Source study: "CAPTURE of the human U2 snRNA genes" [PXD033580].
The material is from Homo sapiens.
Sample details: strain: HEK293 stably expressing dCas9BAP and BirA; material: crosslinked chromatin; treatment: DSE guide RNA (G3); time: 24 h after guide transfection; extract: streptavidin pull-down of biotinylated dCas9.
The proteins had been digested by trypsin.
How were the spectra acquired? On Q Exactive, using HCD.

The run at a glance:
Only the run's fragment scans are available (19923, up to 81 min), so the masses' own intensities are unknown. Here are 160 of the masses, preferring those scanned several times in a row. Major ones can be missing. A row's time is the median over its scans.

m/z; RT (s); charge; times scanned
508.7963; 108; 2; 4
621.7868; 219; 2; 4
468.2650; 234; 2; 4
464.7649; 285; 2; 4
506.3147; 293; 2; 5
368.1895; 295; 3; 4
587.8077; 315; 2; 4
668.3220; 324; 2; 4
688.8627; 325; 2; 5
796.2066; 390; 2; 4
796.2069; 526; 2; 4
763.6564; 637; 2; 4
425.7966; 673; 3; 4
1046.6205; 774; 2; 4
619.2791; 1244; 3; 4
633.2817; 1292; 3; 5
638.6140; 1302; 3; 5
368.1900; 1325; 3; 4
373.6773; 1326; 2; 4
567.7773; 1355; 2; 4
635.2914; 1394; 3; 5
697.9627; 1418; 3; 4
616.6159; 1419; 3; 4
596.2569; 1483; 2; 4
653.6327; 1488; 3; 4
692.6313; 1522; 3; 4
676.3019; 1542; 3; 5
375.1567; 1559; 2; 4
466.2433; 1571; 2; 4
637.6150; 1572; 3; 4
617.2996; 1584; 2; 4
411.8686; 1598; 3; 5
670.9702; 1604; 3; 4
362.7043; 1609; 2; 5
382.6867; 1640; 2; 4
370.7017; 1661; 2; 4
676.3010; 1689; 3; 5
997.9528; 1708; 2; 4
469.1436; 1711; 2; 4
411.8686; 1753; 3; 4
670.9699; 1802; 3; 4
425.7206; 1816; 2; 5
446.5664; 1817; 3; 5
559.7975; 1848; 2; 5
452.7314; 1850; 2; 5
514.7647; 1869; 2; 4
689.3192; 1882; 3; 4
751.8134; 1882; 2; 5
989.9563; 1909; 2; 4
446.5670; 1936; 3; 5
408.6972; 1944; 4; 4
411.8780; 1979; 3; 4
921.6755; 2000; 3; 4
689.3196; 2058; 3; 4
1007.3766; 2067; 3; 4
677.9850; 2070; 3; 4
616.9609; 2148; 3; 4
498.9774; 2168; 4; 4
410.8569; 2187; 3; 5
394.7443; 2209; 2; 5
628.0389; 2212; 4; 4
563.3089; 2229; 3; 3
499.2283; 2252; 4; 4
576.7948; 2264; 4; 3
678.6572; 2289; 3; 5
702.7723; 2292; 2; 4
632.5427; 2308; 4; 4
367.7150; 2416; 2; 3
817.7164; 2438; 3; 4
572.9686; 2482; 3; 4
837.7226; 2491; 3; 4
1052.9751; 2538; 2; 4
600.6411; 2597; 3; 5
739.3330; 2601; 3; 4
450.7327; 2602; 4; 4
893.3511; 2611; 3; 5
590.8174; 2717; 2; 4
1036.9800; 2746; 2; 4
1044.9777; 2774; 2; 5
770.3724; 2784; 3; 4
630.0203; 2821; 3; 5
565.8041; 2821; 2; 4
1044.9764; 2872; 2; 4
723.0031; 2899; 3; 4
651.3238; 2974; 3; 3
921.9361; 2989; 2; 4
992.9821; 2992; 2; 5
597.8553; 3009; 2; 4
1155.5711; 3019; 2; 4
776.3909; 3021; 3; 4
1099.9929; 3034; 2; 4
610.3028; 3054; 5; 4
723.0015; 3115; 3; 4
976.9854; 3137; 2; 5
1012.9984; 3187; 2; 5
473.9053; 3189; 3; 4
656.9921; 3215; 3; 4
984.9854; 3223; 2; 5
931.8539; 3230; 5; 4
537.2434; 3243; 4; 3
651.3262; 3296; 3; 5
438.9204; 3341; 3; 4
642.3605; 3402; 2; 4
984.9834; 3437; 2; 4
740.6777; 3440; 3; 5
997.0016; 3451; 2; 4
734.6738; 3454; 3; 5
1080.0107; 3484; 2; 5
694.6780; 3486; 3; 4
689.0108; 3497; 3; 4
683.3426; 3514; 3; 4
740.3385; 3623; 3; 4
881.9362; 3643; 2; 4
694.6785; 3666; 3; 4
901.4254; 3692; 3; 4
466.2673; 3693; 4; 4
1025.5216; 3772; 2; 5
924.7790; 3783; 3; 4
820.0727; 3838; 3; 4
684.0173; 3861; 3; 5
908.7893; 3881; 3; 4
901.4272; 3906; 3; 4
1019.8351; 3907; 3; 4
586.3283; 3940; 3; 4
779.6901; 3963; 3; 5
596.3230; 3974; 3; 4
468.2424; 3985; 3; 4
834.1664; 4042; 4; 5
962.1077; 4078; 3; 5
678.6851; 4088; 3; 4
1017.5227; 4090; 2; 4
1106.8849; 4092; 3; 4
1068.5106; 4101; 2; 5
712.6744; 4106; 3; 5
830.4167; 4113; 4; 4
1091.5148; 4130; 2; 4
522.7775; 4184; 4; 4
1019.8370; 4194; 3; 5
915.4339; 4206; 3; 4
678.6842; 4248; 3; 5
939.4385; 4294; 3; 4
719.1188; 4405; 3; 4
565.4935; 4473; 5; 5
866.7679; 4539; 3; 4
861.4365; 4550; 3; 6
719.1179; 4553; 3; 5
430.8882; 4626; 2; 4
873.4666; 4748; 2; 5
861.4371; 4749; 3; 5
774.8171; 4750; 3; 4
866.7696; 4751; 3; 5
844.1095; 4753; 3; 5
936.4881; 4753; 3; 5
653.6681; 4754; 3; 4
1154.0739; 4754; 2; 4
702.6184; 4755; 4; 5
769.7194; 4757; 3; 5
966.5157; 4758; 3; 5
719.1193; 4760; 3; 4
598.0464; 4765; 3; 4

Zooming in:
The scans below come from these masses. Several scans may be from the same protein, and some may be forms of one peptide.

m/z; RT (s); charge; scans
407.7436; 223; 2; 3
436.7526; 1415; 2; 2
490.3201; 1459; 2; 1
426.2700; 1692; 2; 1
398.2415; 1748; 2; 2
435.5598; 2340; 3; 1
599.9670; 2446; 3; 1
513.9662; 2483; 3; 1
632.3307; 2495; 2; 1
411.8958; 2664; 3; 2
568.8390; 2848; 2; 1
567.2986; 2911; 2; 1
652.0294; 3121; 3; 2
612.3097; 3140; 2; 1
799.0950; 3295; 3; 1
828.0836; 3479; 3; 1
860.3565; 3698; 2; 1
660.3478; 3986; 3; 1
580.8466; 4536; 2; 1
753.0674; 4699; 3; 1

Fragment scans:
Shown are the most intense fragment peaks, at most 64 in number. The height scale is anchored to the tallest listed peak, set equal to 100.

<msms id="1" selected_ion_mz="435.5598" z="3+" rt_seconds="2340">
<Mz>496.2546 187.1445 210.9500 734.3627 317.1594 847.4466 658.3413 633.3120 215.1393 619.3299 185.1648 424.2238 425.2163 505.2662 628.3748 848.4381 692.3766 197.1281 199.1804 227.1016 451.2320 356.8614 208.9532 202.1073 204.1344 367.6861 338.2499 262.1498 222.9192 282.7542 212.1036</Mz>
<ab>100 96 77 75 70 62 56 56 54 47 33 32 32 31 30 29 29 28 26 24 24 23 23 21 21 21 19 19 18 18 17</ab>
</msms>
Suggested sequence: DGATILTHAYSR, 0.99
Identified fragments:
262.1498,y(2)
317.1594,y(5)²⁺
367.6861,y(6)²⁺
424.2238,y(7)²⁺
425.2163,y(3)
496.2546,y(4)
633.3120,y(5)
734.3627,y(6)
847.4466,y(7)

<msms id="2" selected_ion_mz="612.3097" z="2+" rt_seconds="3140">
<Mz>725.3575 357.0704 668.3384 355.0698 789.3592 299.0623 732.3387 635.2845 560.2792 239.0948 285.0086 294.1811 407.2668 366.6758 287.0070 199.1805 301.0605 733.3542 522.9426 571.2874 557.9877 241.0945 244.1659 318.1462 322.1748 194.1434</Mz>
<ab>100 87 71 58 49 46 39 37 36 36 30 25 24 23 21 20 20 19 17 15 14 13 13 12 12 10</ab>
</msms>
Suggested sequence: [Gln->pyro-Glu]-QPLLGPPESM[Oxidation]R, 0.90
Identified fragments:
294.1811,a(3)
318.1462,y(5)²⁺
322.1748,b(3)
366.6758,y(6)²⁺
571.2874,y(5)-CH4SO
635.2845,y(5)
668.3384,y(6)-CH4SO
725.3575,y(7)-CH4SO
732.3387,y(6)
789.3592,y(7)

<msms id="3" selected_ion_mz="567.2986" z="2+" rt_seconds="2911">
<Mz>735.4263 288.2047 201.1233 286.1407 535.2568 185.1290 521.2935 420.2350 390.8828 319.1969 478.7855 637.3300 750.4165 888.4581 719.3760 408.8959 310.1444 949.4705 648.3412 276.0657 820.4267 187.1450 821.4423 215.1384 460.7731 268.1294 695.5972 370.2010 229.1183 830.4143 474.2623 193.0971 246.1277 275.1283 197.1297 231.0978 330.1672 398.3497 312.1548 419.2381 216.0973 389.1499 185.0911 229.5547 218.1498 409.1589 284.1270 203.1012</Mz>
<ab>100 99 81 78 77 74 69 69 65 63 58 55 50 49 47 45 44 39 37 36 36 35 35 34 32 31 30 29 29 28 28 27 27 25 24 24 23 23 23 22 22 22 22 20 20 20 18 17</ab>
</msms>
Suggested sequence: AIETALDC[Carbamidomethyl]LK, 0.99
Identified fragments:
185.1290,b(2)
535.2568,y(4)
648.3412,y(5)
719.3760,y(6)
820.4267,y(7)
949.4705,y(8)

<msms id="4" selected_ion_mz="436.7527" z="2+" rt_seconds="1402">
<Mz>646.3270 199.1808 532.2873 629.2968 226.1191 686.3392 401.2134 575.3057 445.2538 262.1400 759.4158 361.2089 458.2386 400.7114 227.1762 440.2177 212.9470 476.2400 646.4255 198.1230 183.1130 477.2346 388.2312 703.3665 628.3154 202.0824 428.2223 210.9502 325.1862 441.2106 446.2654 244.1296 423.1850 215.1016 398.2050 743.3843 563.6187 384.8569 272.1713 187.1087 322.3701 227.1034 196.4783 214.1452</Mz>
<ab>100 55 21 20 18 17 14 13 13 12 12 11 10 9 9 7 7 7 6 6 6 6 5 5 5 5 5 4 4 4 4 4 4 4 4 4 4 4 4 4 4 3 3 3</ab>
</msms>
Suggested sequence: LINSGGGVR, 0.99
Identified fragments:
199.1808,a(2)
202.0824,int. NS
227.1762,b(2)
388.2312,y(4)
428.2223,y(5)-NH3
445.2538,y(5)
532.2873,y(6)
628.3154,y(7)-H2O
629.2968,y(7)-NH3
646.3270,y(7)
759.4158,y(8)

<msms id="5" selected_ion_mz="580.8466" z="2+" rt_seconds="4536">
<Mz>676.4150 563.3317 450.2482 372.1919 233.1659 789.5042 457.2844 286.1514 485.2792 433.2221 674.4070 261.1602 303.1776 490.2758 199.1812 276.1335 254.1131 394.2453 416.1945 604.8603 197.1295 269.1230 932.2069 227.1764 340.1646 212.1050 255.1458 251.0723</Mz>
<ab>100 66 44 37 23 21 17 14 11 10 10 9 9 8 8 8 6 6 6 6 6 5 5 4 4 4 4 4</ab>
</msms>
Suggested sequence: [Gln->pyro-Glu]-QIFILLFQR, 0.99
Identified fragments:
197.1295,a(2)
199.1812,int. IL-CO
227.1764,int. IL
233.1659,int. IF-CO
261.1602,int. IF
276.1335,int. FQ
286.1514,y(2)-NH3
303.1776,y(2)
372.1919,b(3)
433.2221,y(3)-NH3
450.2482,y(3)
457.2844,a(4)
485.2792,b(4)
563.3317,y(4)
676.4150,y(5)
789.5042,y(6)

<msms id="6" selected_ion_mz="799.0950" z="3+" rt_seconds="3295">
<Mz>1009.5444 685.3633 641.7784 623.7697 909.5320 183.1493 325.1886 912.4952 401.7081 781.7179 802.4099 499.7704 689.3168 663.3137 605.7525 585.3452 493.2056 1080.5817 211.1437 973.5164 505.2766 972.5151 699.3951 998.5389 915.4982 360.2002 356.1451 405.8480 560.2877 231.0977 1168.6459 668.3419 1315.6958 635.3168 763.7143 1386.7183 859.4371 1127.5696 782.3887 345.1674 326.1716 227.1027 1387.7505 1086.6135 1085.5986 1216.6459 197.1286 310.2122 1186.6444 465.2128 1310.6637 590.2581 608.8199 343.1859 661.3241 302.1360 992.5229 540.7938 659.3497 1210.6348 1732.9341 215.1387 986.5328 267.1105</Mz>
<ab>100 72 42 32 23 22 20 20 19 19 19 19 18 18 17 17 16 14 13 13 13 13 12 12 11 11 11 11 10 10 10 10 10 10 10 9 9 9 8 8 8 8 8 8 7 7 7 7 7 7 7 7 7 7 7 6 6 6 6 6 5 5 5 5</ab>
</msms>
Suggested sequence: VAPEEHPVLLTEAPLNPK[Succinyl]ANR, 0.90
Identified fragments:
183.1493,int. PL-CO
197.1286,int. PV
211.1437,int. PL
215.1387,int. LT
227.1027,int. PE
231.0977,int. TE
267.1105,int. EH
302.1360,int. TEA
310.2122,int. PVL
325.1886,int. PLN
326.1716,int. PK[Succinyl]
343.1859,y(5)²⁺
356.1451,int. PEE
360.2002,y(3)
493.2056,int. PEEH
505.2766,y(8)²⁺
540.7938,y(9)²⁺
590.2581,int. PEEHP
635.3168,a(6)
663.3137,b(6)
668.3419,y(5)-NH3
685.3633,y(5)
782.3887,y(6)-NH3
859.4371,b(8)
912.4952,y(7)
972.5151,b(9)
973.5164,b(9) 13C
992.5229,y(8)-NH3
1009.5444,y(8)
1080.5817,y(9)
1085.5986,b(10)
1168.6459,b(11)-H2O
1186.6444,b(11)
1310.6637,y(11)
1315.6958,b(12)
1386.7183,b(13)

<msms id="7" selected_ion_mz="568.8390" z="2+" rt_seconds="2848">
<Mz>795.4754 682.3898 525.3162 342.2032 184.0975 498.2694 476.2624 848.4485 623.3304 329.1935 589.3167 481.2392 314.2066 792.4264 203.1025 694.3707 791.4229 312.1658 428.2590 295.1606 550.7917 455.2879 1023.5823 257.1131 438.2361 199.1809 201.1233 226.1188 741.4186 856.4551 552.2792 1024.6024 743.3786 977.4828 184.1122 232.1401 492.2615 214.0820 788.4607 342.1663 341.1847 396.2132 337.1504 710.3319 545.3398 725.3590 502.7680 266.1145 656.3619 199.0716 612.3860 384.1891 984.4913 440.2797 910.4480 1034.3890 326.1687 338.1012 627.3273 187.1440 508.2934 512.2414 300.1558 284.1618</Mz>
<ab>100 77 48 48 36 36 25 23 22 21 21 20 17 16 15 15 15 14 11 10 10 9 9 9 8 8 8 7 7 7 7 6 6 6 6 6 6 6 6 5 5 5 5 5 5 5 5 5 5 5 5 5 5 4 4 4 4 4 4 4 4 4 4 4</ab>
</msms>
Suggested sequence: IK[Succinyl]IIAPPER, 0.90
Identified fragments:
314.2066,a(2)
342.2032,b(2)
384.1891,y(3)-NH3
455.2879,b(3)
481.2392,y(4)-NH3
498.2694,y(4)
552.2792,y(5)-NH3
682.3898,y(6)
795.4754,y(7)
1023.5823,y(8)

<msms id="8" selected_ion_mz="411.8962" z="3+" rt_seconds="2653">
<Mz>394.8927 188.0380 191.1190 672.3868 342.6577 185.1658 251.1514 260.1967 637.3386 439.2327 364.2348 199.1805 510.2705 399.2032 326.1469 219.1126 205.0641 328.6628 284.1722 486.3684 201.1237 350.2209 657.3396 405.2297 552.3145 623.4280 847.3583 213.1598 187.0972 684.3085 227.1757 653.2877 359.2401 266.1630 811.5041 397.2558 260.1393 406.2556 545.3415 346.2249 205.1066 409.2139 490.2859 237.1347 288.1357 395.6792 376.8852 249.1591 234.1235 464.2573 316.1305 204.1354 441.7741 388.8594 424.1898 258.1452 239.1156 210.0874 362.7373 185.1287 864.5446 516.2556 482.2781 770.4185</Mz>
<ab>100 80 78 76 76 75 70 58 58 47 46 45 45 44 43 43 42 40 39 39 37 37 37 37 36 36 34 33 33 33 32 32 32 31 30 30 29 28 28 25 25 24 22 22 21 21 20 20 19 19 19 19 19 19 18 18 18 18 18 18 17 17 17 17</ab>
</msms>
Suggested sequence: GM[Oxidation]FASTHLILK, 0.90
Identified fragments:
205.0641,b(2)
260.1967,y(2)
288.1357,b(3)-CH4SO
362.7373,y(6)²⁺
406.2556,y(7)²⁺
441.7741,y(8)²⁺
486.3684,y(4)
623.4280,y(5)
684.3085,b(7)-CH4SO
811.5041,y(7)

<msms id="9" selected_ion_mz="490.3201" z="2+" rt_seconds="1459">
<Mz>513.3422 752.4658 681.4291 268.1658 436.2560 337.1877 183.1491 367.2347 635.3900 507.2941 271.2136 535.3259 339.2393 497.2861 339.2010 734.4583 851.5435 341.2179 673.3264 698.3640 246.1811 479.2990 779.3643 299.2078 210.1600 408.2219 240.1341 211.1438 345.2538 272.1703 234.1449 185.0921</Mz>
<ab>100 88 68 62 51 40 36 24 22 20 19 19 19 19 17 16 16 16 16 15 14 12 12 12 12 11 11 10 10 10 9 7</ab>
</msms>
Suggested sequence: KVAPAPAVVK, 0.99
Identified fragments:
210.1600,b(2)-H2O
211.1438,b(2)-NH3
240.1341,int. APA
246.1811,y(2)
268.1658,int. VAP
271.2136,a(3)
299.2078,b(3)
337.1877,int. APAP
339.2010,int. VAPA
341.2179,y(7)²⁺
345.2538,y(3)
367.2347,int. PAVV
436.2560,int. PAPAV
513.3422,y(5)
535.3259,int. PAPAVV
635.3900,b(7)
681.4291,y(7)
734.4583,b(8)
752.4658,y(8)
851.5435,y(9)

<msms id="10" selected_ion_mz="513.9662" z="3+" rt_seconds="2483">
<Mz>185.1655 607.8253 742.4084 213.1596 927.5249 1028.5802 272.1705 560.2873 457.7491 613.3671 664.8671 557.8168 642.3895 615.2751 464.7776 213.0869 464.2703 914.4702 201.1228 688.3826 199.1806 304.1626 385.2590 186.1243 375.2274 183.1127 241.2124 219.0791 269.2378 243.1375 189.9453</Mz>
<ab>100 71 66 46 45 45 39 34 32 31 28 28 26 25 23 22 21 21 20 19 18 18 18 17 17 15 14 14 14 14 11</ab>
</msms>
Suggested sequence: VLLGETGKEK[Succinyl]LPR, 0.85; anything else, 0.15
Identified fragments:
185.1655,a(2)
186.1243,int. GK
213.1596,b(2)
272.1705,y(2)
385.2590,y(3)
464.2703,y(7)²⁺
607.8253,y(10)²⁺
613.3671,b(6)
742.4084,y(5)
927.5249,b(9)
1028.5802,y(8)

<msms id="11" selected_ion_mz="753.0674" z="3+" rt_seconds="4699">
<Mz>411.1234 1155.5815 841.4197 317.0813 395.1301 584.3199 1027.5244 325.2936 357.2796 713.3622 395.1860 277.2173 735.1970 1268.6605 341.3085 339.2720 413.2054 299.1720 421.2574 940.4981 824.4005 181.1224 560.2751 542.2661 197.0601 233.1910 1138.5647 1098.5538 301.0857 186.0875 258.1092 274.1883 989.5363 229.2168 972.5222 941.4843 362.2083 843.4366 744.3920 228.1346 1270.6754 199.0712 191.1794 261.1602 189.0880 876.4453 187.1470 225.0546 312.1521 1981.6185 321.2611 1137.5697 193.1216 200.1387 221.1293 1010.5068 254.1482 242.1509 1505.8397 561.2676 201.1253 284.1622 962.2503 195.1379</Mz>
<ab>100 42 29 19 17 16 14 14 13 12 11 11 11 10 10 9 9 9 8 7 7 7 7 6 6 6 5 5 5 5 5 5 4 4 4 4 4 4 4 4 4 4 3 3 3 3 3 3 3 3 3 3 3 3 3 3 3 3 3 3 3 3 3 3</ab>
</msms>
Suggested sequence: ESLTFLANLLGASVQEYFVR, 0.99
Identified fragments:
189.0880,a(2)
199.0712,b(2)-H2O
242.1509,int. LGA
274.1883,y(2)
299.1720,int. LAN
312.1521,b(3)-H2O
362.2083,int. LTF
413.2054,b(4)-H2O
421.2574,y(3)
560.2751,b(5)-H2O
584.3199,y(4)
713.3622,y(5)
744.3920,b(7)-H2O
824.4005,y(6)-NH3
841.4197,y(6)
876.4453,b(8)
940.4981,y(7)
989.5363,b(9)
1010.5068,y(8)-NH3
1027.5244,y(8)
1098.5538,y(9)
1137.5697,y(10)-H2O
1138.5647,y(10)-NH3
1155.5815,y(10)
1268.6605,y(11)

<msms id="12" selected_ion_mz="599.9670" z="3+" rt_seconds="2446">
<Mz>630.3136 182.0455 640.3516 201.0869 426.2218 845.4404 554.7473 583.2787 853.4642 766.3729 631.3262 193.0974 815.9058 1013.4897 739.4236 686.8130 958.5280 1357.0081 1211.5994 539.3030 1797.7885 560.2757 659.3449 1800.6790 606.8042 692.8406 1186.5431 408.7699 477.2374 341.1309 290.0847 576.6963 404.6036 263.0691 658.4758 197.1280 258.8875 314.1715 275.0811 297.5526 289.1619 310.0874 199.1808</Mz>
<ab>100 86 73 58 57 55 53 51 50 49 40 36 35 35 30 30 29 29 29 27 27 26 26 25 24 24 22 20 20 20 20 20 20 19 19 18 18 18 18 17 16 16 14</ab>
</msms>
Suggested sequence: EALIC[Carbamidomethyl]PTC[Carbamidomethyl]NVTIHNR, 0.99
Identified fragments:
201.0869,b(2)
289.1619,y(2)
314.1715,b(3)
426.2218,y(3)
539.3030,y(4)
640.3516,y(5)
739.4236,y(6)
853.4642,y(7)
1013.4897,y(8)
1211.5994,y(10)

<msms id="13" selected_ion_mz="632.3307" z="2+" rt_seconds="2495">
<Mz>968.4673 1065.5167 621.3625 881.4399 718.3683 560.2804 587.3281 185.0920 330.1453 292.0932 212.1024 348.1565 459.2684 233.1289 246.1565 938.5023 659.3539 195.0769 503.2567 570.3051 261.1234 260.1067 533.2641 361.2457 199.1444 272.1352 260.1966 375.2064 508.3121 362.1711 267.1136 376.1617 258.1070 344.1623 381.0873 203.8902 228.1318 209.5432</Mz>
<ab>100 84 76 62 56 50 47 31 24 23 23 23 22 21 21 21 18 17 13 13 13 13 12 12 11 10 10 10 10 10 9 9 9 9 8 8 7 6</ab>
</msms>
Suggested sequence: VVPSYMQAVNR, 0.99
Identified fragments:
185.0920,int. PS
199.1444,b(2)
260.1067,int. MQ
272.1352,y(2)-NH3
330.1453,int. PSY-H2O
348.1565,int. PSY
459.2684,y(4)
533.2641,y(9)²⁺
570.3051,y(5)-NH3
587.3281,y(5)
718.3683,y(6)
881.4399,y(7)
968.4673,y(8)
1065.5167,y(9)

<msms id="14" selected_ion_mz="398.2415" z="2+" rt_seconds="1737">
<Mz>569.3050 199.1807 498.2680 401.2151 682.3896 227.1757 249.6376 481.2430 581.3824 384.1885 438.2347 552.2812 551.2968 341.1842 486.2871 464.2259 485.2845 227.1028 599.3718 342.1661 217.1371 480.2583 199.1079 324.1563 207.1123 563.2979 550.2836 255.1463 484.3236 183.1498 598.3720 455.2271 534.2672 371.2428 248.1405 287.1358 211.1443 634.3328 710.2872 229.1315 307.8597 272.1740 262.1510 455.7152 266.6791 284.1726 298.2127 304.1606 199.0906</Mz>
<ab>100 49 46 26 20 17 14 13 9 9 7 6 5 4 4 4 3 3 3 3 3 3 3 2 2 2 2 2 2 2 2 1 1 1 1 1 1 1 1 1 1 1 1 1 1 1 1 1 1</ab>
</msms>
Suggested sequence: IIAPPER, 0.99
Identified fragments:
199.1079,int. PE-CO
199.1807,a(2)
227.1028,int. PE
227.1757,b(2)
249.6376,y(4)²⁺
287.1358,y(2)-NH3
298.2127,b(3)
304.1606,y(2)
324.1563,int. PPE
384.1885,y(3)-NH3
401.2151,y(3)
480.2583,y(4)-H2O
481.2430,y(4)-NH3
498.2680,y(4)
551.2968,y(5)-H2O
552.2812,y(5)-NH3
569.3050,y(5)
682.3896,y(6)

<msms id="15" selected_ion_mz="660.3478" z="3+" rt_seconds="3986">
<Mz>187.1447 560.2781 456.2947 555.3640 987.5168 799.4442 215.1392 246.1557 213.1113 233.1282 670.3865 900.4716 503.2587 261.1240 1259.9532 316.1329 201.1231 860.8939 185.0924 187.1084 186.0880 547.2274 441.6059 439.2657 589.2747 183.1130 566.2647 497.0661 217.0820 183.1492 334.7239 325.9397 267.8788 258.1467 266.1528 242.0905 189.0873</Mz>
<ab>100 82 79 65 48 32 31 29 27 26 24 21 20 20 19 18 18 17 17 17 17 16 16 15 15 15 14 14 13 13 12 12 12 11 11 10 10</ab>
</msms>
Suggested sequence: TLTTMAPYLSTEDVPLAR, 0.90
Identified fragments:
183.1130,int. LS-H2O
187.1447,a(2)
189.0873,int. ST
201.1231,int. LS
215.1392,b(2)
233.1282,int. PY-CO
246.1557,y(2)
261.1240,int. PY
439.2657,y(4)-NH3
456.2947,y(4)
555.3640,y(5)
670.3865,y(6)
799.4442,y(7)
900.4716,y(8)
987.5168,y(9)

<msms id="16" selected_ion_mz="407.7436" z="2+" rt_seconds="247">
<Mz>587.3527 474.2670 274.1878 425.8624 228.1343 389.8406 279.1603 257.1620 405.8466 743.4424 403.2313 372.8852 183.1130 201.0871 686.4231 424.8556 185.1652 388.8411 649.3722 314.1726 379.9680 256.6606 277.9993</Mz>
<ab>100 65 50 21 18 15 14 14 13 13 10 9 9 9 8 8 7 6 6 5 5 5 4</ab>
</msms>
Suggested sequence: VQLALDR, 0.90
Identified fragments:
228.1343,b(2)
403.2313,y(3)
474.2670,y(4)
587.3527,y(5)

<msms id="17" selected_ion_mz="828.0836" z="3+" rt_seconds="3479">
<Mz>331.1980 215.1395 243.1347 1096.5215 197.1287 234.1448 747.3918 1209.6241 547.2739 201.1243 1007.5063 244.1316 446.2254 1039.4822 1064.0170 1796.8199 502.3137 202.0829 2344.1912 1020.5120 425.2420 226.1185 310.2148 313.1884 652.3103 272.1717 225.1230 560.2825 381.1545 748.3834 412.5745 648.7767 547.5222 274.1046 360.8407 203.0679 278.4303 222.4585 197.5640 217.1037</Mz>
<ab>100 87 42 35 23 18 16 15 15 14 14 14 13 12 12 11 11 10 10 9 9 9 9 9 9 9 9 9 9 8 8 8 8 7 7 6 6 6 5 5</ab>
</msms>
Suggested sequence: unknown

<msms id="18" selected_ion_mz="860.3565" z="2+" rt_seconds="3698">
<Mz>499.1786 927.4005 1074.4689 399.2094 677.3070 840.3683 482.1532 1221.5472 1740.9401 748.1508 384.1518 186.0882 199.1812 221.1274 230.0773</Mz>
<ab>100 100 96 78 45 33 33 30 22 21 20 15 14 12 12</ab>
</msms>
Suggested sequence: [Gln->pyro-Glu]-QSANDFFSYYDSHR, 0.99
Identified fragments:
186.0882,int. AN
230.0773,int. ND
384.1518,b(4)
399.2094,y(3)
482.1532,b(5)-NH3
499.1786,b(5)
677.3070,y(5)
840.3683,y(6)
927.4005,y(7)
1074.4689,y(8)
1221.5472,y(9)

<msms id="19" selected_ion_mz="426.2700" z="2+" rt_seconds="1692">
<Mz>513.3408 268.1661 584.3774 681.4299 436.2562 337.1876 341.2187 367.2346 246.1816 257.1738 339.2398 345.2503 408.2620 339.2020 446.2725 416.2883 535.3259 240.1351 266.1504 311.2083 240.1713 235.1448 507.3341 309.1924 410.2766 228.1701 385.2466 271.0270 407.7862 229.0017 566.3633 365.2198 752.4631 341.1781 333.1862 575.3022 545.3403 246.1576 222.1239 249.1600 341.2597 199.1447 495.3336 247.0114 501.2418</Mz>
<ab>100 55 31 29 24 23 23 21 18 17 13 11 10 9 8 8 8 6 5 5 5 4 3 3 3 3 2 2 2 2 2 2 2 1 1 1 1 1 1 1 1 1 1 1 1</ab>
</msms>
Against scan 9, this peptide measures about 128.10 Da lighter. The peaks in common include that scan's y(2), y(3), y(5), y(7), y(7)²⁺ and y(8).
Suggested sequence: VAPAPAVVK, 0.90
Identified fragments:
199.1447,int. VV
228.1701,y(2)-H2O
240.1351,int. APA
240.1713,a(3)
246.1816,y(2)
257.1738,y(5)²⁺
266.1504,int. PAP
268.1661,b(3)
311.2083,a(4)
337.1876,int. APAP
339.2020,b(4)
341.2187,y(7)²⁺
345.2503,y(3)
367.2346,int. PAVV
408.2620,a(5)
416.2883,y(4)
436.2562,b(5)
513.3408,y(5)
535.3259,int. PAPAVV
584.3774,y(6)
681.4299,y(7)
752.4631,y(8)

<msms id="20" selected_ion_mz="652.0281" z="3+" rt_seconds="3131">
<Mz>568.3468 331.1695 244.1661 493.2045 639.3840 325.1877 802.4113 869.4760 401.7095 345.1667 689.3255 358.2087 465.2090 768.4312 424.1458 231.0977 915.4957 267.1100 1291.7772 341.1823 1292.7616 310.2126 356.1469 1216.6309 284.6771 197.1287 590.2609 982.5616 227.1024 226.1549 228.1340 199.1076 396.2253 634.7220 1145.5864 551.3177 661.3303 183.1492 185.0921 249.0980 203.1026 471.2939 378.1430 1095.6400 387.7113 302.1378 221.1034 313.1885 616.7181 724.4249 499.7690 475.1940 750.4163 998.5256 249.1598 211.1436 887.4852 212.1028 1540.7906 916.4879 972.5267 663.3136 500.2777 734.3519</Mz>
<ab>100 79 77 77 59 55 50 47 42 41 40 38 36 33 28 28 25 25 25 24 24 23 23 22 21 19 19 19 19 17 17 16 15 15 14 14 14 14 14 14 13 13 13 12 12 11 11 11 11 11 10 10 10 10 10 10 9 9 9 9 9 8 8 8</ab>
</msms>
Compared with scan 6, this peptide measures about 441.20 Da lighter. Shared peaks include that scan's b(6) and b(9). Moved by the same mass, divided by the ion's charge: scan 6's y(5) to 244.1661 (y(2) here), y(7) to 471.2939 (y(4) here), y(8) to 568.3468 (y(5) here), y(8)²⁺ to 284.6771 (y(5)²⁺ here), y(9) to 639.3840 (y(6) here).
Suggested sequence: VAPEEHPVLLTEAPLNPK, 0.99
Identified fragments:
226.1549,y(2)-H2O
244.1661,y(2)
284.6771,y(5)²⁺
302.1378,int. TEA
310.2126,int. PVL
325.1877,int. PLN
341.1823,y(3)-NH3
356.1469,int. PEE
358.2087,y(3)
396.2253,int. APLN
471.2939,y(4)
493.2045,int. PEEH
551.3177,y(5)-NH3
568.3468,y(5)
590.2609,int. PEEHP
639.3840,y(6)
663.3136,b(6)
689.3255,int. PEEHPV
750.4163,y(7)-H2O
768.4312,y(7)
869.4760,y(8)
972.5267,b(9)
982.5616,y(9)
1095.6400,y(10)
1291.7772,y(12)

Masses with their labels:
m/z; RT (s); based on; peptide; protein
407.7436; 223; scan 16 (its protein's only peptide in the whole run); VQLALDR; SCN11A (rests on one peptide)
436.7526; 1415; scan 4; LINSGGGVR; TOPBP1
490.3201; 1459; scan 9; KVAPAPAVVK; RPL7A
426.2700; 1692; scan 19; VAPAPAVVK; RPL7A
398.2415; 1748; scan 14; IIAPPER; ACTB (or a close relative)
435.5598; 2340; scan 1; DGATILTHAYSR; EIF2B1
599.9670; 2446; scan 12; EALIC[Carbamidomethyl]PTC[Carbamidomethyl]NVTIHNR; ARHGEF2
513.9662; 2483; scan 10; VLLGETGKEK[Succinyl]LPR; RPS11
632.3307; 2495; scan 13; VVPSYMQAVNR; IPO4
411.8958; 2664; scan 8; GM[Oxidation]FASTHLILK; TOPBP1
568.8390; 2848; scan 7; IK[Succinyl]IIAPPER; ACTB (or a close relative)
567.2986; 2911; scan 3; AIETALDC[Carbamidomethyl]LK; TRRAP
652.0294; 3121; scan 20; VAPEEHPVLLTEAPLNPK; ACTB (or a close relative)
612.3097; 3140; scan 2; [Gln->pyro-Glu]-QPLLGPPESM[Oxidation]R; EIF3CL (or a close relative)
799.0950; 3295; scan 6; VAPEEHPVLLTEAPLNPK[Succinyl]ANR; ACTB (or a close relative)
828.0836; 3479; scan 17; unknown; -
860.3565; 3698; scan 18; [Gln->pyro-Glu]-QSANDFFSYYDSHR; NUP205
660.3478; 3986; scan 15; TLTTMAPYLSTEDVPLAR; IPO4
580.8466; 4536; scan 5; [Gln->pyro-Glu]-QIFILLFQR; CSE1L
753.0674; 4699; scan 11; ESLTFLANLLGASVQEYFVR; TOPBP1

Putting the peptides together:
- Scans 4, 8 and 11: 3 peptides of DNA topoisomerase 2-binding protein 1 (TOPBP1, Q92547). These scans cover residues 380-388, 662-681 and 688-698 of its 1522 residues.
- Scans 6, 7, 14 and 20: 4 peptides of Actin, cytoplasmic 1 (ACTB, P60709). These scans cover residues 96-116 and 327-335 of its 375 residues. Each could also come from a close relative.
- Scans 9 and 19: 2 peptides of Large ribosomal subunit protein eL8 (RPL7A, P62424). These scans cover residues 11-20 of its 266 residues.
- Scans 13 and 15: 2 peptides of Importin-4 (IPO4, Q8TEX9). These scans cover residues 183-200 and 751-761 of its 1081 residues.